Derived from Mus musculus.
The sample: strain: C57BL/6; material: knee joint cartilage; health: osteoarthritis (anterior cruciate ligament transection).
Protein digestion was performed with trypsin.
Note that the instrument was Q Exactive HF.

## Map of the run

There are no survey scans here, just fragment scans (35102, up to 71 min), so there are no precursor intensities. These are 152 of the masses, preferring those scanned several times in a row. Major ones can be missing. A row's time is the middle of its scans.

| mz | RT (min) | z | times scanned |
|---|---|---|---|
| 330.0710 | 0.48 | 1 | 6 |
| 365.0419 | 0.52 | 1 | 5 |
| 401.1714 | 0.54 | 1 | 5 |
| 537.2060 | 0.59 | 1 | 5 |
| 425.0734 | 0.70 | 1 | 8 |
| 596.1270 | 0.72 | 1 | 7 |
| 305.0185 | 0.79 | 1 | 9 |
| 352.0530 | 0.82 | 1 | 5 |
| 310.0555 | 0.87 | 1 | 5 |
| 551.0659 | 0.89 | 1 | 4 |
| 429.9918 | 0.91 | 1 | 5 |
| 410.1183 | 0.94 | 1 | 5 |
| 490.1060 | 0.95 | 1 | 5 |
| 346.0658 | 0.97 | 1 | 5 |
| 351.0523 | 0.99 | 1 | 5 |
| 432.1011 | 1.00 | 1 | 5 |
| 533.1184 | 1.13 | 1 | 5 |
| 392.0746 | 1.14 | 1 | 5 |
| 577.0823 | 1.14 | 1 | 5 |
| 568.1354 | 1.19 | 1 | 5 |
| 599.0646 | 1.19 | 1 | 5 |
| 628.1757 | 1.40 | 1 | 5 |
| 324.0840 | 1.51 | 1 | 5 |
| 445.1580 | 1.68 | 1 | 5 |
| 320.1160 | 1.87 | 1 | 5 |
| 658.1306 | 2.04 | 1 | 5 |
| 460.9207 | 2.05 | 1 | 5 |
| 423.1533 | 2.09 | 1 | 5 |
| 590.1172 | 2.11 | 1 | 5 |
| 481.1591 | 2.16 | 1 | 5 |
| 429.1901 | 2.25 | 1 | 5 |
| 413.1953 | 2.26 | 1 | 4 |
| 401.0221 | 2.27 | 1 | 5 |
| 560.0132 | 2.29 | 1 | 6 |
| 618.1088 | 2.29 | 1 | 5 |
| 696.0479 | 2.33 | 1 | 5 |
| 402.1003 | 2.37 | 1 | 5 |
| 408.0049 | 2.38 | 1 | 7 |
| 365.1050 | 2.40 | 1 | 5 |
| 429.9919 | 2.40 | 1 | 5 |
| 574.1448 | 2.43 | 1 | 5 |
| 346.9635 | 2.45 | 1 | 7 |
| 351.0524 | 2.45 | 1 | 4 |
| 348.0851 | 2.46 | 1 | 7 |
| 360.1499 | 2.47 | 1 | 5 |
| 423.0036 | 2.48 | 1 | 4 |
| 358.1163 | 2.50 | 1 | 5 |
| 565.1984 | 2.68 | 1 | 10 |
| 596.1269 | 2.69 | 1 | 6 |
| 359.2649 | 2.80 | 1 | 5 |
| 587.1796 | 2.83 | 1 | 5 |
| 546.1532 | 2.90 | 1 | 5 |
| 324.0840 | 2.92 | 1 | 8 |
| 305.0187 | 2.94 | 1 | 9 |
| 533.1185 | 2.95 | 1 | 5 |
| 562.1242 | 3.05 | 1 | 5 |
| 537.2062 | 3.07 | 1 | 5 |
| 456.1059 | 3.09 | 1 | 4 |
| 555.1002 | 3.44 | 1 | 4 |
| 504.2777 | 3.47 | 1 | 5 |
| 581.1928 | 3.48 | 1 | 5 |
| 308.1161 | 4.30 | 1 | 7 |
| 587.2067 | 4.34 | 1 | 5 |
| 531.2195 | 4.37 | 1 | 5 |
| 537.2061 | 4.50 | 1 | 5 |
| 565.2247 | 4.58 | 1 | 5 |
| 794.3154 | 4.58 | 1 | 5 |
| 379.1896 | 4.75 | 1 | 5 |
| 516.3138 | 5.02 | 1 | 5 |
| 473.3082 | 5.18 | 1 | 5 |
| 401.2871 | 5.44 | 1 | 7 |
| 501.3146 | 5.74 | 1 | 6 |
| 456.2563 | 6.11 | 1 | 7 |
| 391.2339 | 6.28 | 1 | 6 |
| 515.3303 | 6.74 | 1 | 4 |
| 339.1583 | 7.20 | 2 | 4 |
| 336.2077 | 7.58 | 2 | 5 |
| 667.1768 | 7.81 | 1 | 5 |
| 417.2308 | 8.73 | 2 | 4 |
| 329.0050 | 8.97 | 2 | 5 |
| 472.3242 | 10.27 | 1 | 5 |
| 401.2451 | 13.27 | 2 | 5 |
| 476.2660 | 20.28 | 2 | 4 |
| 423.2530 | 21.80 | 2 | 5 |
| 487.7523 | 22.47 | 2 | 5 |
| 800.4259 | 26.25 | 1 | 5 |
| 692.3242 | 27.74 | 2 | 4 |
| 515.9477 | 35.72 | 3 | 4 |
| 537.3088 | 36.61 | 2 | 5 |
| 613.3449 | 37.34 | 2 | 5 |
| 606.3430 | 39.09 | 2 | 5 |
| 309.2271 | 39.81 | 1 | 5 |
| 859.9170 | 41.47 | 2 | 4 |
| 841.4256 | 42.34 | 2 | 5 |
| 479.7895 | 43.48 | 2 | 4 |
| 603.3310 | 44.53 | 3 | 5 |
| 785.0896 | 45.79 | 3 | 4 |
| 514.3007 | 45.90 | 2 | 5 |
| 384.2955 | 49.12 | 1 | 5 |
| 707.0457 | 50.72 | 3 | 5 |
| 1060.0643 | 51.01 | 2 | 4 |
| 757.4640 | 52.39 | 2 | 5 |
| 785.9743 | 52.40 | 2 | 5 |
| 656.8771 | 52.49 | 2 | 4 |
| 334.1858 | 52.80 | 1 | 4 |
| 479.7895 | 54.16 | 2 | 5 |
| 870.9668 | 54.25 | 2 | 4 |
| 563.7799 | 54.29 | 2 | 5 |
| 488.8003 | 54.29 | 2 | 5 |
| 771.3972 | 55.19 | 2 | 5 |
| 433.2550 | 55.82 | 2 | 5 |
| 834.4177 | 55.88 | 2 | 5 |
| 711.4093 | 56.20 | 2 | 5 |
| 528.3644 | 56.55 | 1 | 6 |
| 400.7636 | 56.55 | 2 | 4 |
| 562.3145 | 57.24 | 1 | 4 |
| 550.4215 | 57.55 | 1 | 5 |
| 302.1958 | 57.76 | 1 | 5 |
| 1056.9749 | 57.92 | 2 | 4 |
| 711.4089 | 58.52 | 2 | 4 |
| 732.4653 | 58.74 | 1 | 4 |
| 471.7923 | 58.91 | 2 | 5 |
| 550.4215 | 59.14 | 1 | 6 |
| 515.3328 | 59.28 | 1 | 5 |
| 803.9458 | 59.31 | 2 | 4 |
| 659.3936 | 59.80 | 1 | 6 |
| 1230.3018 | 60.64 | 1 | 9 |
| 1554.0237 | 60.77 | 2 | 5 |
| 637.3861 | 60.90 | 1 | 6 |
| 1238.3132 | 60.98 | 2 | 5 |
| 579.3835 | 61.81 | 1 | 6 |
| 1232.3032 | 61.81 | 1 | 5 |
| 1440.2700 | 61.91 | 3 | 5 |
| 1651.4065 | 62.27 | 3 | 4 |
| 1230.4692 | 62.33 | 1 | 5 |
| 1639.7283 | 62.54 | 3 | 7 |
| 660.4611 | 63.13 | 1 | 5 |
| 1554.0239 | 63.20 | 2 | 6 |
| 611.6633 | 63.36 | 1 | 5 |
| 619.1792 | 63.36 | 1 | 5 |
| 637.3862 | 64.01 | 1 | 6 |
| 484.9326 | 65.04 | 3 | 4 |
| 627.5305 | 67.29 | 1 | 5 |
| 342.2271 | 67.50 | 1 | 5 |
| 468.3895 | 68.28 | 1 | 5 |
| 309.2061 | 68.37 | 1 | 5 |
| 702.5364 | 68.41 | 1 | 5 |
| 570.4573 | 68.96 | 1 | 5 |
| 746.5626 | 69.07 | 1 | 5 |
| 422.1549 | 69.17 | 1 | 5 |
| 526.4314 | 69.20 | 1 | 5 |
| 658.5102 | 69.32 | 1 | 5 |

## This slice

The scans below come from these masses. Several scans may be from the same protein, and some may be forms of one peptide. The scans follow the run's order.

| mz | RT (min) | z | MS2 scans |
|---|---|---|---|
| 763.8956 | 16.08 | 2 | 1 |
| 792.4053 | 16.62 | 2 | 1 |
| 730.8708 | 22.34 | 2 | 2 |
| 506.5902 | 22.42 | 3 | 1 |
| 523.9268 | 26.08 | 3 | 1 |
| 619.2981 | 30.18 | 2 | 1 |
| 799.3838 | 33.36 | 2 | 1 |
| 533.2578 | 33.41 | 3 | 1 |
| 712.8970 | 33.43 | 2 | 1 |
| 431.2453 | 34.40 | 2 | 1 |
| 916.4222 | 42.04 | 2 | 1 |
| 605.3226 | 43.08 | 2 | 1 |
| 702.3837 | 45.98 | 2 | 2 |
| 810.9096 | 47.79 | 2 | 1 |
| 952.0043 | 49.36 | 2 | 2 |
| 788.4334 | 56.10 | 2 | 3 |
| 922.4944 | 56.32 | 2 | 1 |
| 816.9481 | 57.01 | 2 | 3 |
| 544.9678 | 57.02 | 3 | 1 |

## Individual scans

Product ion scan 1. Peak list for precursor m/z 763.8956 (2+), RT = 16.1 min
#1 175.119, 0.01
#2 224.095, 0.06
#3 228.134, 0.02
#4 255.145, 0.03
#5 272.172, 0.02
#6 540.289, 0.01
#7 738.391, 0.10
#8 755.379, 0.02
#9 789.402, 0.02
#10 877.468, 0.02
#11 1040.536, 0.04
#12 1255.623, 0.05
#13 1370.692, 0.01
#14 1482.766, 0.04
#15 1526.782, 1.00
Sequence: LNNQYRPTGPNPR, 90%
Source protein: Myeloperoxidase (Mpo, P11247)
Identified fragments:
* 175.119 = y1
* 272.172 = y2
* 540.289 = y5
* 738.391 = y7
* 228.134 = b2
* 789.402 = b6
* 1255.623 = b11
* 255.145 = y2-NH3
* 877.468 = y8-NH3
* 1040.536 = y9-NH3
* 755.379 = p-NH3²⁺
* 1526.782 = p

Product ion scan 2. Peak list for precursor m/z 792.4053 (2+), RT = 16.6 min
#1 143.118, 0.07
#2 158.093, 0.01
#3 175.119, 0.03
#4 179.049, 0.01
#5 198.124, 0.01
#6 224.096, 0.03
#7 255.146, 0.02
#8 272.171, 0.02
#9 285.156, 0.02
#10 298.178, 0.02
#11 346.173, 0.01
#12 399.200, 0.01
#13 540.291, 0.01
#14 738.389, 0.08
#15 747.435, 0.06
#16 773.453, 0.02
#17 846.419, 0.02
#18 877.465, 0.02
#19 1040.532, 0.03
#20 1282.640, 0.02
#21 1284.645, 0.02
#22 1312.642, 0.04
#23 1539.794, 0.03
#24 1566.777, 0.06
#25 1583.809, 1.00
Against scan 1, this peptide measures about 57.02 Da heavier. Shared peaks include scan 1's y1, y2, y5 and y7. Moved by the same mass: that scan's b2 to 285.156, b6 to 846.419, b11 to 1312.642.
Sequence: [+57.0215]-LNNQYRPTGPNPR, 70%
Source protein: Myeloperoxidase (Mpo, P11247), if the peptide is right
Identified fragments:
* 175.119 = y1
* 272.171 = y2
* 540.291 = y5
* 738.389 = y7
* 285.156 = b2
* 399.200 = b3
* 846.419 = b6
* 1312.642 = b11
* 158.093 = y1-NH3
* 255.146 = y2-NH3
* 877.465 = y8-NH3
* 1040.532 = y9-NH3
* 1282.640 = y11-NH3
* 143.118 = a1
* 1284.645 = a11
* 1583.809 = p

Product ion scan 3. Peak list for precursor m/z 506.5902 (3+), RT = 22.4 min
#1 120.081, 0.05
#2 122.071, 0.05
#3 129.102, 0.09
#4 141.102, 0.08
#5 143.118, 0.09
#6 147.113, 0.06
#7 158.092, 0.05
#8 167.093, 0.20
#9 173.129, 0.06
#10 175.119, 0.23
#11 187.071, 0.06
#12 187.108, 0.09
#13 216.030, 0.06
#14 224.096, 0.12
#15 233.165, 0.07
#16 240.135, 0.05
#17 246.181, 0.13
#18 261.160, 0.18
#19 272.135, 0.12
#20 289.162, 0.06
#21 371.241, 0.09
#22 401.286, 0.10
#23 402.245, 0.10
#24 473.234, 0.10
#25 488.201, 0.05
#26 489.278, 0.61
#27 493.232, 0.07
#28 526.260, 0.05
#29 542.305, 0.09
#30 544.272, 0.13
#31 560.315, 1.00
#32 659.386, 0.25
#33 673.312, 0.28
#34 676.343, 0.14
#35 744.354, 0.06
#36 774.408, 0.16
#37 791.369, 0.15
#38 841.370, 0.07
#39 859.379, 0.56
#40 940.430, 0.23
Sequence: [+57.0215]-KATDAEADVASLNR, 65%
Source protein: Tropomyosin alpha-1 chain (Tpm1, P58771) (or a close relative), if the peptide is right
Identified fragments:
* 175.119 = y1
* 289.162 = y2
* 402.245 = y3
* 489.278 = y4
* 560.315 = y5
* 659.386 = y6
* 774.408 = y7
* 473.234 = b4
* 544.272 = b5
* 673.312 = b6
* 744.354 = b7
* 859.379 = b8
* 158.092 = y1-NH3
* 272.135 = y2-NH3
* 542.305 = y5-H2O
* 240.135 = b2-NH3
* 120.081 = b2-H2O²⁺
* 526.260 = b5-H2O
* 841.370 = b8-H2O
* 940.430 = b9-H2O
* 187.071 = int. DA

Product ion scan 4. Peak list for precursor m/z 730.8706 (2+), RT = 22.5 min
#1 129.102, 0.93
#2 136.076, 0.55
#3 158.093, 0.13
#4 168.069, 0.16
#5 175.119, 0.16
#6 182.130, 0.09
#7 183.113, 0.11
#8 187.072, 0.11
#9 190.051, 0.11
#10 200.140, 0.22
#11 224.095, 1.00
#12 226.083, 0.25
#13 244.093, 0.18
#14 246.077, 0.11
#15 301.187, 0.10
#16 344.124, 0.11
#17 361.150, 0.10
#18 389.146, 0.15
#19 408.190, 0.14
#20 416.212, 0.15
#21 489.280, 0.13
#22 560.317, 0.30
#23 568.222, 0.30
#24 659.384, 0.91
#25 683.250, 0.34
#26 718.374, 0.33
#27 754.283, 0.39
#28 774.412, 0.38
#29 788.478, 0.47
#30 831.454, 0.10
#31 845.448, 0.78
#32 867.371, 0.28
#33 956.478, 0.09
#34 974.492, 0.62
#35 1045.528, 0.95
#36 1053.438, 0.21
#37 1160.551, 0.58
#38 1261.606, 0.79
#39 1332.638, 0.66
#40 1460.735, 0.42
Sequence: KATDAEADVASLNR, 99%
Source protein: Tropomyosin alpha-1 chain (Tpm1, P58771) (or a close relative)
Identified fragments:
* 175.119 = y1
* 489.280 = y4
* 560.317 = y5
* 659.384 = y6
* 774.412 = y7
* 845.448 = y8
* 974.492 = y9
* 1045.528 = y10
* 1160.551 = y11
* 1261.606 = y12
* 1332.638 = y13
* 200.140 = b2
* 301.187 = b3
* 416.212 = b4
* 158.093 = y1-NH3
* 956.478 = y9-H2O
* 182.130 = b2-H2O
* 183.113 = b2-NH3
* 1460.735 = p
* 187.072 = int. DA
Probable second peptide in the scan: ENYGELADC[+57.0215]C[+57.0215]TK (2+, m/z 730.30): b2 244.093, y3 408.190, y4 568.222, y5 683.250, y6 754.283, y7 867.371, y9 1053.438

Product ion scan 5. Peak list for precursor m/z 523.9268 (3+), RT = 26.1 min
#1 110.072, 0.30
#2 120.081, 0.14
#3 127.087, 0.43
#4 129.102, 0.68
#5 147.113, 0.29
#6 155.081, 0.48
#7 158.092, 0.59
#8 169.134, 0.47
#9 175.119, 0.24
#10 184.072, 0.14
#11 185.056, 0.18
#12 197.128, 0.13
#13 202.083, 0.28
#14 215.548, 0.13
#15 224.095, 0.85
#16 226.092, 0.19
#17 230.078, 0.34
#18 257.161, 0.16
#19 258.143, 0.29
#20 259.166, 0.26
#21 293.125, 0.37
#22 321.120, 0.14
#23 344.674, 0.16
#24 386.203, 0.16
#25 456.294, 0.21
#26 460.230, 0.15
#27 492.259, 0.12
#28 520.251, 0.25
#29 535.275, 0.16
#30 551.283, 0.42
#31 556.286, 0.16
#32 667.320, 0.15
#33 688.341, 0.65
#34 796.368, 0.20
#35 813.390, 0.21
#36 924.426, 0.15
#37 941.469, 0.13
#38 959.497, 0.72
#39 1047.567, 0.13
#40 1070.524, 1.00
Sequence: [+57.0215]-GDGPVQGTIHFEQK, 35%
Source protein: Superoxide dismutase [Cu-Zn] (Sod1, P08228), if the peptide is right
Identified fragments:
* 147.113 = y1
* 551.283 = y4
* 688.341 = y5
* 344.674 = y5²⁺
* 959.497 = y8
* 230.078 = b2
* 129.102 = y1-H2O
* 257.161 = y2-H2O
* 258.143 = y2-NH3
* 386.203 = y3-H2O
* 1070.524 = y9-NH3
* 535.275 = y9-H2O²⁺
* 202.083 = a2
* 127.087 = int. GP-CO
* 155.081 = int. GP
* 169.134 = int. PV-CO
* 197.128 = int. PV
* 110.072 = imm(H)
* 120.081 = imm(F)

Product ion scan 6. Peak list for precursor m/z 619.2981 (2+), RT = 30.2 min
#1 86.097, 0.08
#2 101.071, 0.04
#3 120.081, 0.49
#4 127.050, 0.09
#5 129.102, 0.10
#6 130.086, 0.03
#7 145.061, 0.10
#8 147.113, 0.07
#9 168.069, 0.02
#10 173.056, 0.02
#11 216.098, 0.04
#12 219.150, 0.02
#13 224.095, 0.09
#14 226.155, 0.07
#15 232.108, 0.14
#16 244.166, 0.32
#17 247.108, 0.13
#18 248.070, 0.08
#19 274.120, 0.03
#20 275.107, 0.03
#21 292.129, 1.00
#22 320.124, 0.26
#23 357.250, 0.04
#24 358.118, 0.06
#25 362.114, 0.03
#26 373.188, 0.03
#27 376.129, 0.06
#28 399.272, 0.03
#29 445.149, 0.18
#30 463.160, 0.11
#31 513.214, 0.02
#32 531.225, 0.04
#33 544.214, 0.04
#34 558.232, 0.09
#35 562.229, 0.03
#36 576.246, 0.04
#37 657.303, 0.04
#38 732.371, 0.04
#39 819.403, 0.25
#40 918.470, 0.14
Sequence: [+57.0215]-DFVSC[+57.0215]NTLPK, 85%
Source protein: Myeloperoxidase (Mpo, P11247)
Identified fragments:
* 147.113 = y1
* 244.166 = y2
* 357.250 = y3
* 732.371 = y6
* 819.403 = y7
* 918.470 = y8
* 173.056 = b1
* 320.124 = b2
* 129.102 = y1-H2O
* 130.086 = y1-NH3
* 226.155 = y2-H2O
* 145.061 = a1
* 292.129 = a2
* 216.098 = int. NT
* 248.070 = int. SC[+57.0215]
* 358.118 = int. C[+57.0215]NT-H2O
* 362.114 = int. SC[+57.0215]N
* 376.129 = int. C[+57.0215]NT
* 463.160 = int. SC[+57.0215]NT
* 86.097 = imm(L/I)
* 120.081 = imm(F)

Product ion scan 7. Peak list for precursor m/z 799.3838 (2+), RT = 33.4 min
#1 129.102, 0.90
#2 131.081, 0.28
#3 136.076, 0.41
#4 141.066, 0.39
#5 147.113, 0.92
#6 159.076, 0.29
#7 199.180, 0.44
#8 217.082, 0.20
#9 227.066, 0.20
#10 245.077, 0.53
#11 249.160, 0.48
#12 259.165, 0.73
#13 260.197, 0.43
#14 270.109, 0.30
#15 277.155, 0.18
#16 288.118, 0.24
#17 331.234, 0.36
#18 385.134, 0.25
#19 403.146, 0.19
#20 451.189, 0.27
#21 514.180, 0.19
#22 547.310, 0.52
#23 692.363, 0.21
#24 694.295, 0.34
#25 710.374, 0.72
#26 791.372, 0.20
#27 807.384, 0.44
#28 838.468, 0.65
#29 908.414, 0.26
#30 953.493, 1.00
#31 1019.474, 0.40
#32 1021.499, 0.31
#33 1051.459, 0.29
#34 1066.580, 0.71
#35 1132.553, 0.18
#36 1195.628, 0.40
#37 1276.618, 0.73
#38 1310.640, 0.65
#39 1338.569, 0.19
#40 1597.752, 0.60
Sequence: GTEDELDKYSEALK, 99%
Source protein: Tropomyosin alpha-1 chain (Tpm1, P58771) (or a close relative)
Identified fragments:
* 147.113 = y1
* 260.197 = y2
* 331.234 = y3
* 547.310 = y5
* 710.374 = y6
* 838.468 = y7
* 953.493 = y8
* 1066.580 = y9
* 1195.628 = y10
* 1310.640 = y11
* 159.076 = b2
* 288.118 = b3
* 403.146 = b4
* 1051.459 = b9
* 1338.569 = b12
* 129.102 = y1-H2O
* 692.363 = y6-H2O
* 141.066 = b2-H2O
* 270.109 = b3-H2O
* 385.134 = b4-H2O
* 514.180 = b5-H2O
* 131.081 = a2
* 1597.752 = p
* 217.082 = int. SE
* 227.066 = int. ED-H2O
* 245.077 = int. ED
* 136.076 = imm(Y)

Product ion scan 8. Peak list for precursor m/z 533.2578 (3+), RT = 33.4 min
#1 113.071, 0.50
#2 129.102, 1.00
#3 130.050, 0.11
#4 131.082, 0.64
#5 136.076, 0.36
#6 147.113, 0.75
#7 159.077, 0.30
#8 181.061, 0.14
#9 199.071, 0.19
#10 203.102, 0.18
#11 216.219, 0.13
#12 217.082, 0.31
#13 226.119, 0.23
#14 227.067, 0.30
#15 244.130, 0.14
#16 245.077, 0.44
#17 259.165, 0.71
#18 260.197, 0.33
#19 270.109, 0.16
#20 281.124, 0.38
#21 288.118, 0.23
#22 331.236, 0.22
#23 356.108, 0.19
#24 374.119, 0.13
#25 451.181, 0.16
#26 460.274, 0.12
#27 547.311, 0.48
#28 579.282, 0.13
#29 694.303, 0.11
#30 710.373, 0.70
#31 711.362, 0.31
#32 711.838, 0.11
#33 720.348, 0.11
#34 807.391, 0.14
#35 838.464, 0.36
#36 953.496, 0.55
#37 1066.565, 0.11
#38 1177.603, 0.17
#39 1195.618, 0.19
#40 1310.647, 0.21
Same neutral mass as scan 7, at another charge and at about the same time. The peaks in common include scan 7's y3, y5, y6, y7, y8, y9, y10 and y11.
Sequence: GTEDELDKYSEALK, 99%
Source protein: Tropomyosin alpha-1 chain (Tpm1, P58771) (or a close relative)
Identified fragments:
* 147.113 = y1
* 260.197 = y2
* 331.236 = y3
* 460.274 = y4
* 547.311 = y5
* 710.373 = y6
* 838.464 = y7
* 953.496 = y8
* 1066.565 = y9
* 1195.618 = y10
* 1310.647 = y11
* 720.348 = y12²⁺
* 159.077 = b2
* 288.118 = b3
* 129.102 = y1-H2O
* 1177.603 = y10-H2O
* 711.838 = y12-NH3²⁺
* 270.109 = b3-H2O
* 131.082 = a2
* 199.071 = int. SE-H2O
* 217.082 = int. SE
* 227.067 = int. ED-H2O
* 244.130 = int. DK
* 245.077 = int. ED
* 356.108 = int. EDE-H2O
* 374.119 = int. EDE
* 451.181 = int. YSEA
* 136.076 = imm(Y)

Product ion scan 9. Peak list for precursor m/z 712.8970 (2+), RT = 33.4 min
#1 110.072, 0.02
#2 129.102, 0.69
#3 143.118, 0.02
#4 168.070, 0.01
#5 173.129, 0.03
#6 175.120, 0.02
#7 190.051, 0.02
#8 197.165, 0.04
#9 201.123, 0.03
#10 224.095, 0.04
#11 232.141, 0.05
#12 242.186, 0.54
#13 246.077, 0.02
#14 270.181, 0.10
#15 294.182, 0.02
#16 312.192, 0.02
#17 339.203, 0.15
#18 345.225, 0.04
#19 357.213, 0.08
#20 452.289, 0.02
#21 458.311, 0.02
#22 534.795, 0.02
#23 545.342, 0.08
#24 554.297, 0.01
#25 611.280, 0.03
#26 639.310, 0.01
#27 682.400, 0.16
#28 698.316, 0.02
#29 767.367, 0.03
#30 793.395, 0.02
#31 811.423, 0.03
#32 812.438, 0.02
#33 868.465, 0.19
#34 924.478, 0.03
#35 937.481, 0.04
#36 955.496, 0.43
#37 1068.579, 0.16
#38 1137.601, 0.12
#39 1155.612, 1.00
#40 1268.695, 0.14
Sequence: [+57.0215]-VISLSGEHSIIGR, 85%
Source protein: Superoxide dismutase [Cu-Zn] (Sod1, P08228)
Identified fragments:
* 175.120 = y1
* 232.141 = y2
* 345.225 = y3
* 458.311 = y4
* 545.342 = y5
* 682.400 = y6
* 868.465 = y8
* 955.496 = y9
* 1068.579 = y10
* 534.795 = y10²⁺
* 1155.612 = y11
* 1268.695 = y12
* 270.181 = b2
* 357.213 = b3
* 937.481 = y9-H2O
* 1137.601 = y11-H2O
* 339.203 = b3-H2O
* 452.289 = b4-H2O
* 129.102 = a1
* 242.186 = a2
* 173.129 = int. IS-CO
* 201.123 = int. IS
* 110.072 = imm(H)

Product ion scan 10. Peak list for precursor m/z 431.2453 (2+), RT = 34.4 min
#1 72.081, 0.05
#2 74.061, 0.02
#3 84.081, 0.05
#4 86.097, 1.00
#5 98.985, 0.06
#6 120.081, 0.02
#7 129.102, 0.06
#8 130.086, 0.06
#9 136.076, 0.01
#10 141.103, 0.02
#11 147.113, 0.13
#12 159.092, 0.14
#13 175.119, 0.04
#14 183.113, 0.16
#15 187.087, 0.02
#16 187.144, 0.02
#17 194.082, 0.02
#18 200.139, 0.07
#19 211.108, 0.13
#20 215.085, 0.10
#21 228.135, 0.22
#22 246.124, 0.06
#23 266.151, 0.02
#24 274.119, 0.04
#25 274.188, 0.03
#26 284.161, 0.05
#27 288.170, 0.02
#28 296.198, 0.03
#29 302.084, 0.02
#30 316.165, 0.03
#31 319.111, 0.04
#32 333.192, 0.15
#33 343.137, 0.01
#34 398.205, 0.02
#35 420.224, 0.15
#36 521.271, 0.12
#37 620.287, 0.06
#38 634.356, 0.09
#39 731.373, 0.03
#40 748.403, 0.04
Sequence: LNLTSWK, 99%
Source protein: Myeloperoxidase (Mpo, P11247)
Identified fragments:
* 147.113 = y1
* 333.192 = y2
* 420.224 = y3
* 521.271 = y4
* 634.356 = y5
* 748.403 = y6
* 228.135 = b2
* 129.102 = y1-H2O
* 130.086 = y1-NH3
* 316.165 = y2-NH3
* 731.373 = y6-NH3
* 211.108 = b2-NH3
* 200.139 = a2
* 246.124 = int. SW-CO
* 274.119 = int. SW
* 74.061 = imm(T)
* 84.081 = imm(K-NH3)
* 86.097 = imm(L/I)
* 159.092 = imm(W)

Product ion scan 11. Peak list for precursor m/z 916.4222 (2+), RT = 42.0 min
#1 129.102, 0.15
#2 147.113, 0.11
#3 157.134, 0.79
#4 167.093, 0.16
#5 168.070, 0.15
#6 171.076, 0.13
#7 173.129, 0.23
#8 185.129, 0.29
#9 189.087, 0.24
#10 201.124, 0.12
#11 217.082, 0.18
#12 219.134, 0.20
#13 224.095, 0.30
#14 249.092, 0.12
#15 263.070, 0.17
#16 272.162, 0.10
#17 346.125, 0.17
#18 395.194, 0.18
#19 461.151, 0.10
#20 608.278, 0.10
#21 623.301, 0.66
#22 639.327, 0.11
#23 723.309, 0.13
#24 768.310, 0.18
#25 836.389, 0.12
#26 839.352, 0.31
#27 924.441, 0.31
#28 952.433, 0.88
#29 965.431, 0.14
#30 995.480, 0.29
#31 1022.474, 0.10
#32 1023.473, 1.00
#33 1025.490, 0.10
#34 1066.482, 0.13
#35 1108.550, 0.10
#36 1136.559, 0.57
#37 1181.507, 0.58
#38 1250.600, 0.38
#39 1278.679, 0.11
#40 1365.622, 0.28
Sequence: AISEELDH[+57.0215]ALNDM[+15.9949]TSI, 55% / AISE[+57.0215]ELDHALNDM[+15.9949]TSI, 5% / AISEE[+57.0215]LDHALNDM[+15.9949]TSI, 5%
Source protein: Tropomyosin alpha-1 chain (Tpm1, P58771), if the peptide is right
Identified fragments, assuming the first:
* 219.134 = y2
* 185.129 = b2
* 272.162 = b3
* 952.433 = b8
* 1023.473 = b9
* 1136.559 = b10
* 1250.600 = b11
* 1365.622 = b12
* 201.124 = y2-H2O
* 157.134 = a2
* 924.441 = a8
* 995.480 = a9
* 171.076 = int. TS-H2O
* 189.087 = int. TS
* 217.082 = int. SE
* 249.092 = int. M[+15.9949]T
* 263.070 = int. DM[+15.9949]
* 346.125 = int. SEE

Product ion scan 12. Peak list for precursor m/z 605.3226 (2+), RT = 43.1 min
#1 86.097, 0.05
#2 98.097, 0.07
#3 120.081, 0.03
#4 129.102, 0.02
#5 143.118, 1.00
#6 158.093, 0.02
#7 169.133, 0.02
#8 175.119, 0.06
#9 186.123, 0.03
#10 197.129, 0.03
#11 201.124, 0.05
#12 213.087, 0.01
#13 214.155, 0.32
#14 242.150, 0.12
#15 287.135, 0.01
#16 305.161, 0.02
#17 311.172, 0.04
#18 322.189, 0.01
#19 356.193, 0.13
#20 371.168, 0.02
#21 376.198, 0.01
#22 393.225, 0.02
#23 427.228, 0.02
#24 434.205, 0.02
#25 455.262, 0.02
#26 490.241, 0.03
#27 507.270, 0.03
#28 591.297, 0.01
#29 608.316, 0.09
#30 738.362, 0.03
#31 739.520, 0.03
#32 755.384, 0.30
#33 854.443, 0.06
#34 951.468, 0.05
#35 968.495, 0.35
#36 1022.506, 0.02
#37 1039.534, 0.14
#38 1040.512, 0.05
Sequence: [+57.0215]-IANVFTNAFR, 85%
Source protein: Myeloperoxidase (Mpo, P11247)
Identified fragments:
* 175.119 = y1
* 322.189 = y2
* 393.225 = y3
* 507.270 = y4
* 608.316 = y5
* 755.384 = y6
* 968.495 = y8
* 1039.534 = y9
* 242.150 = b2
* 356.193 = b3
* 455.262 = b4
* 158.093 = y1-NH3
* 305.161 = y2-NH3
* 376.198 = y3-NH3
* 490.241 = y4-NH3
* 738.362 = y6-NH3
* 951.468 = y8-NH3
* 1022.506 = y9-NH3
* 143.118 = a1
* 214.155 = a2
* 287.135 = int. TNA
* 434.205 = int. FTNA
* 86.097 = imm(L/I)
* 120.081 = imm(F)

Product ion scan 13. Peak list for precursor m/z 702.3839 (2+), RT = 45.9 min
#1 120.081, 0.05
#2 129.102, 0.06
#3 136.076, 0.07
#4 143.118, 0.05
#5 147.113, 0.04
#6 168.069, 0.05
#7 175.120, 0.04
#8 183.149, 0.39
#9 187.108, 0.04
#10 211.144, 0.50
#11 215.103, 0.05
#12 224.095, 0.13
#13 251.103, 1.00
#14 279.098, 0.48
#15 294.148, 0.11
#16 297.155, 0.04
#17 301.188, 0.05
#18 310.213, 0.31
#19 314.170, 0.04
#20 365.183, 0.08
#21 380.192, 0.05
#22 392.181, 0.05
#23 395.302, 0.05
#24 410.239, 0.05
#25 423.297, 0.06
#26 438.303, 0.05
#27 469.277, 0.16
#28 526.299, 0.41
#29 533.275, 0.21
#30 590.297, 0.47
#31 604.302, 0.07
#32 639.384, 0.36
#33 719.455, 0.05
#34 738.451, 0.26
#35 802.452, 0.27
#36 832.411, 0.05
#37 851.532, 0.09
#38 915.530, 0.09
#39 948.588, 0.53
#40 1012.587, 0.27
Sequence: DYLPLVLGPAAM[+15.9949]K, 99%
Source protein: Myeloperoxidase (Mpo, P11247)
Identified fragments:
* 147.113 = y1
* 294.148 = y2
* 365.183 = y3
* 533.275 = y5
* 590.297 = y6
* 802.452 = y8
* 915.530 = y9
* 1012.587 = y10
* 279.098 = b2
* 392.181 = b3
* 129.102 = y1-H2O
* 301.188 = y3-CH4SO
* 469.277 = y5-CH4SO
* 526.299 = y6-CH4SO
* 639.384 = y7-CH4SO
* 738.451 = y8-CH4SO
* 851.532 = y9-CH4SO
* 948.588 = y10-CH4SO
* 251.103 = a2
* 183.149 = int. LP-CO
* 211.144 = int. LP
* 297.155 = int. GPAA
* 310.213 = int. PLV
* 423.297 = int. LPLV
* 136.076 = imm(Y)

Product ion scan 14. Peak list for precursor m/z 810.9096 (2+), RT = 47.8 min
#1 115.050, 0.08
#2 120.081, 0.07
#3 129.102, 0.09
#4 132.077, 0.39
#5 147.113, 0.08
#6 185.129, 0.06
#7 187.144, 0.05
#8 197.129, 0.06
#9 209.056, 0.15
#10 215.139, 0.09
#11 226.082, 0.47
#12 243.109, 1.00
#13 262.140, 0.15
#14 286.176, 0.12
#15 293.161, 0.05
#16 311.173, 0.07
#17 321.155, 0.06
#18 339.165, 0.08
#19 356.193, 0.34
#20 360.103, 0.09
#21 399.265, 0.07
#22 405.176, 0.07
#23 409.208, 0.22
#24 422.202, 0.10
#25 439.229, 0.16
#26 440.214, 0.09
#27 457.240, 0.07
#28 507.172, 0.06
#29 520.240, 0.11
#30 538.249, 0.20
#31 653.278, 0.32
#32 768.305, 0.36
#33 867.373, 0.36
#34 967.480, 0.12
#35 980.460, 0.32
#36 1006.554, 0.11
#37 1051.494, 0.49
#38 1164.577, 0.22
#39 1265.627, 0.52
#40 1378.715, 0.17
Sequence: NQITLALVDDEFDK, 99%
Source protein: Myomesin-3 (Myom3, A2ABU4)
Identified fragments:
* 147.113 = y1
* 262.140 = y2
* 409.208 = y3
* 538.249 = y4
* 653.278 = y5
* 768.305 = y6
* 867.373 = y7
* 980.460 = y8
* 1051.494 = y9
* 1164.577 = y10
* 1265.627 = y11
* 1378.715 = y12
* 243.109 = b2
* 356.193 = b3
* 457.240 = b4
* 129.102 = y1-H2O
* 520.240 = y4-H2O
* 226.082 = b2-NH3
* 339.165 = b3-NH3
* 439.229 = b4-H2O
* 440.214 = b4-NH3
* 185.129 = int. LA
* 187.144 = int. IT-CO
* 197.129 = int. IT-H2O
* 215.139 = int. IT
* 286.176 = int. TLA
* 360.103 = int. DDE
* 507.172 = int. DDEF
* 120.081 = imm(F)

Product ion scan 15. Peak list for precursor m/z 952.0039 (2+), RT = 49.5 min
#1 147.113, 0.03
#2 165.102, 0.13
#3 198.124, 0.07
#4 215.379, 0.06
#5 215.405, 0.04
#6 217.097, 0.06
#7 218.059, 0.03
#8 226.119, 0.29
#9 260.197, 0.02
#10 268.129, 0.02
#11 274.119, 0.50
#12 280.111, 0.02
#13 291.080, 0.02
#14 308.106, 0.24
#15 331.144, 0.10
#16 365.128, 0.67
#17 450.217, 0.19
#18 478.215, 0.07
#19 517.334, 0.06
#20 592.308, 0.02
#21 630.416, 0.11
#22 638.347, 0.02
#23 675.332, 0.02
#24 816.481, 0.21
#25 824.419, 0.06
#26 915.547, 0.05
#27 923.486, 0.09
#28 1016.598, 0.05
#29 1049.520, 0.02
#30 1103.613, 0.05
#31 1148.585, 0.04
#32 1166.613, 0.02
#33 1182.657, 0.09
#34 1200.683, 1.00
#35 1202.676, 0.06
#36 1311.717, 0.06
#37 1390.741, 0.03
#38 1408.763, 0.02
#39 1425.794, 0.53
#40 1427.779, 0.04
Sequence: FC[+57.0215]GLPQPSTVGELGTVLK, 99%
Source protein: Myeloperoxidase (Mpo, P11247)
Identified fragments:
* 147.113 = y1
* 260.197 = y2
* 517.334 = y5
* 630.416 = y6
* 816.481 = y8
* 915.547 = y9
* 1016.598 = y10
* 1200.683 = y12
* 1425.794 = y14
* 308.106 = b2
* 365.128 = b3
* 478.215 = b4
* 1311.717 = y13-NH3
* 1408.763 = y14-NH3
* 280.111 = a2
* 450.217 = a4
* 198.124 = int. PQ-CO
* 218.059 = int. C[+57.0215]G
* 226.119 = int. PQ
* 331.144 = int. C[+57.0215]GL

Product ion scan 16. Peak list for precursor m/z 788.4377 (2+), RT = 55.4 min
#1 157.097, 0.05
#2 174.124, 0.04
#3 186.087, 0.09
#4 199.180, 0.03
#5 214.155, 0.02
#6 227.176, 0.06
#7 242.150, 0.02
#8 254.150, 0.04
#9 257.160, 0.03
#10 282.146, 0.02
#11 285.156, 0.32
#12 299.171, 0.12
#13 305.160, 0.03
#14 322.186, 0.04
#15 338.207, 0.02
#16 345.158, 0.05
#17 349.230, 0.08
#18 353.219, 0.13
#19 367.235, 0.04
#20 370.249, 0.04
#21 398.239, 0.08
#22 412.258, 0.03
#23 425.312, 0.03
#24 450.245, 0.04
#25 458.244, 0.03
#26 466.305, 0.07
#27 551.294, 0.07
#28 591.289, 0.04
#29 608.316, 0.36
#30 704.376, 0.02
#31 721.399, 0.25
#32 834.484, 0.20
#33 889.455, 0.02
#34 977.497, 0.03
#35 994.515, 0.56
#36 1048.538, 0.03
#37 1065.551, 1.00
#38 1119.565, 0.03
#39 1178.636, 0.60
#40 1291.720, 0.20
Sequence: VGQLLAC[+57.0215]LIGTQFR, 99%
Source protein: Myeloperoxidase (Mpo, P11247)
Identified fragments:
* 322.186 = y2
* 450.245 = y3
* 551.294 = y4
* 608.316 = y5
* 721.399 = y6
* 834.484 = y7
* 994.515 = y8
* 1065.551 = y9
* 1178.636 = y10
* 1291.720 = y11
* 157.097 = b2
* 285.156 = b3
* 398.239 = b4
* 305.160 = y2-NH3
* 591.289 = y5-NH3
* 704.376 = y6-NH3
* 977.497 = y8-NH3
* 257.160 = a3
* 186.087 = int. GQ
* 199.180 = int. LL-CO
* 214.155 = int. QL-CO
* 227.176 = int. LL
* 242.150 = int. QL
* 299.171 = int. GQL
* 345.158 = int. LAC[+57.0215]
* 412.258 = int. GQLL
* 458.244 = int. LLAC[+57.0215]

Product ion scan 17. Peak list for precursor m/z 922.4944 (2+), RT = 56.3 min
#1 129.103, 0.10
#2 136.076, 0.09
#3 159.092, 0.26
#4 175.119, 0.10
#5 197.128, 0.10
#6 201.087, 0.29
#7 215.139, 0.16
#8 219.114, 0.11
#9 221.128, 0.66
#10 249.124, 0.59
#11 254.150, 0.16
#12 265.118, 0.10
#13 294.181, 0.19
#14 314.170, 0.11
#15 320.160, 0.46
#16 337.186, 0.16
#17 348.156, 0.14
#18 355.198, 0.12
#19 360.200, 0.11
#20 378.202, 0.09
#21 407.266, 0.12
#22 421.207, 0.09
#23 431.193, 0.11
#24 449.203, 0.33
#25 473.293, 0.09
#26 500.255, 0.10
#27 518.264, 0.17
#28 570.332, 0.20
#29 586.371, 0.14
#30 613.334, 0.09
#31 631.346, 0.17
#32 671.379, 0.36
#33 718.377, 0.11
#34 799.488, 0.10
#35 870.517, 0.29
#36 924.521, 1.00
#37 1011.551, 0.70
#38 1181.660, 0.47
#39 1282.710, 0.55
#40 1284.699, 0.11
Sequence: no confident match

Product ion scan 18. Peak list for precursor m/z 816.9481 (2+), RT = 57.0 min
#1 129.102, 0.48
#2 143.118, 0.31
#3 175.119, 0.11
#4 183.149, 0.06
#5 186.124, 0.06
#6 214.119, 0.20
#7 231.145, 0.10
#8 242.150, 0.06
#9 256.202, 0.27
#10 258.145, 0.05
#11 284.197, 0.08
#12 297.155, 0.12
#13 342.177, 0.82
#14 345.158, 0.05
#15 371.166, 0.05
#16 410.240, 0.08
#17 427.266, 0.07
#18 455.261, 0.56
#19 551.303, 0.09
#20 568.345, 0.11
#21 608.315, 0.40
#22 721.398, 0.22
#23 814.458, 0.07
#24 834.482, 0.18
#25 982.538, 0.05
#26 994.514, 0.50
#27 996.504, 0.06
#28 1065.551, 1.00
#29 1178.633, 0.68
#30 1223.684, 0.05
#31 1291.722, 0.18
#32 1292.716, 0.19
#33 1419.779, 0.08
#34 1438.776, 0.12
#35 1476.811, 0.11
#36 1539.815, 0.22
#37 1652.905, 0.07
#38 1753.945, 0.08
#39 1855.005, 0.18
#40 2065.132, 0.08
Compared with scan 16, the neutral mass is about 57.02 Da heavier. Recurring here: that scan's y5, y6, y7, y8, y9, y10 and y11. Shifted by that mass: scan 16's b2 to 214.119, b3 to 342.177, b4 to 455.261.
Sequence: [+57.0215]-VGQLLAC[+57.0215]LIGTQFR, 85%
Source protein: Myeloperoxidase (Mpo, P11247)
Identified fragments:
* 175.119 = y1
* 608.315 = y5
* 721.398 = y6
* 834.482 = y7
* 994.514 = y8
* 1065.551 = y9
* 1178.633 = y10
* 1291.722 = y11
* 1419.779 = y12
* 1476.811 = y13
* 214.119 = b2
* 342.177 = b3
* 455.261 = b4
* 568.345 = b5
* 129.102 = a1
* 186.124 = a2
* 427.266 = a4
* 242.150 = int. QL
* 284.197 = int. LIG
* 345.158 = int. LAC[+57.0215]
* 1292.716 = y11+i

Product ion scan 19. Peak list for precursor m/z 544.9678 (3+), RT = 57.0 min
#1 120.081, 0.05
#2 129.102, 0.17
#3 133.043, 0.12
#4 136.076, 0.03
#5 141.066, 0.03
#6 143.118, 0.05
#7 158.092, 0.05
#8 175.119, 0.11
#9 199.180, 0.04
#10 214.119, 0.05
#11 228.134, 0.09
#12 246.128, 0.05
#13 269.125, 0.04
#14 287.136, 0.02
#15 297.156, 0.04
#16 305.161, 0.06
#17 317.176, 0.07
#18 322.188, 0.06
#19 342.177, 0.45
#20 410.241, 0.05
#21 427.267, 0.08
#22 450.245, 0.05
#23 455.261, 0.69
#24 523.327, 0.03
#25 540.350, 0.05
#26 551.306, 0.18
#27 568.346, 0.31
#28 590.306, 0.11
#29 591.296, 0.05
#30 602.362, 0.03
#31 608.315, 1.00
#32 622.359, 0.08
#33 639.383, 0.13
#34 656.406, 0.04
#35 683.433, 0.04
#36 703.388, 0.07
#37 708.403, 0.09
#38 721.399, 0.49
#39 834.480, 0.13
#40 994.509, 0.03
Same neutral mass as scan 18, at another charge and at about the same time. Recurring here: that scan's b3, b4, b5, y1, y5, y6, y7 and y8.
Sequence: [+57.0215]-VGQLLAC[+57.0215]LIGTQFR, 75%
Source protein: Myeloperoxidase (Mpo, P11247), if the peptide is right
Identified fragments:
* 175.119 = y1
* 322.188 = y2
* 450.245 = y3
* 608.315 = y5
* 721.399 = y6
* 834.480 = y7
* 994.509 = y8
* 214.119 = b2
* 342.177 = b3
* 455.261 = b4
* 568.346 = b5
* 639.383 = b6
* 158.092 = y1-NH3
* 305.161 = y2-NH3
* 590.306 = y5-H2O
* 703.388 = y6-H2O
* 622.359 = b6-NH3
* 129.102 = a1
* 427.267 = a4
* 540.350 = a5
* 269.125 = int. GTQ-H2O
* 287.136 = int. GTQ
* 120.081 = imm(F)
* 133.043 = imm(C(cam))

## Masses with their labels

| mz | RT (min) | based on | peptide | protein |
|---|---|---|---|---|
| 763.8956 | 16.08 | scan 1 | LNNQYRPTGPNPR | Mpo |
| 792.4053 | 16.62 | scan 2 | [+57.0215]-LNNQYRPTGPNPR (uncertain) | Mpo, if the peptide is right |
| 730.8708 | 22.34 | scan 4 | KATDAEADVASLNR | Tpm1 (or a close relative) |
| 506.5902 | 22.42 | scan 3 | [+57.0215]-KATDAEADVASLNR (uncertain) | Tpm1 (or a close relative), if the peptide is right |
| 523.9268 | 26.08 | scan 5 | [+57.0215]-GDGPVQGTIHFEQK (only a guess) | Sod1, if the peptide is right |
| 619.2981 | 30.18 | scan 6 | [+57.0215]-DFVSC[+57.0215]NTLPK | Mpo |
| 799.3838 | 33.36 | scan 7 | GTEDELDKYSEALK | Tpm1 (or a close relative) |
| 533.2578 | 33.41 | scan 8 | GTEDELDKYSEALK | Tpm1 (or a close relative) |
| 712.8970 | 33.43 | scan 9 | [+57.0215]-VISLSGEHSIIGR | Sod1 |
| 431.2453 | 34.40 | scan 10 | LNLTSWK | Mpo |
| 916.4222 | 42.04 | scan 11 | AISEELDH[+57.0215]ALNDM[+15.9949]TSI (uncertain) | Tpm1, if the peptide is right |
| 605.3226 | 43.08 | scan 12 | [+57.0215]-IANVFTNAFR | Mpo |
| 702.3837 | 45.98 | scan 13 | DYLPLVLGPAAM[+15.9949]K | Mpo |
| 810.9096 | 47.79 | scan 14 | NQITLALVDDEFDK | Myom3 |
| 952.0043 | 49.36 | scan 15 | FC[+57.0215]GLPQPSTVGELGTVLK | Mpo |
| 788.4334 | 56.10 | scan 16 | VGQLLAC[+57.0215]LIGTQFR | Mpo |
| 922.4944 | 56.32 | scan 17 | unknown | - |
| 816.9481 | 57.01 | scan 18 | [+57.0215]-VGQLLAC[+57.0215]LIGTQFR | Mpo |
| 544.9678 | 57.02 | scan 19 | [+57.0215]-VGQLLAC[+57.0215]LIGTQFR (uncertain) | Mpo, if the peptide is right |

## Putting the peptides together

- Scans 1, 6, 10, 12, 13, 15, 16 and 18: 7 peptides of Myeloperoxidase (Mpo, P11247). These scans cover residues 435-447, 464-473, 486-498, 579-596, 631-644 and 700-716 of its 718 residues. Scans 2 and 19 may belong here too.
- Scans 4, 7 and 8: 2 peptides of Tropomyosin alpha-1 chain (Tpm1, P58771). These scans cover residues 52-65 and 77-90 of its 284 residues. Each could also come from a close relative. Scans 3 and 11 may belong here too.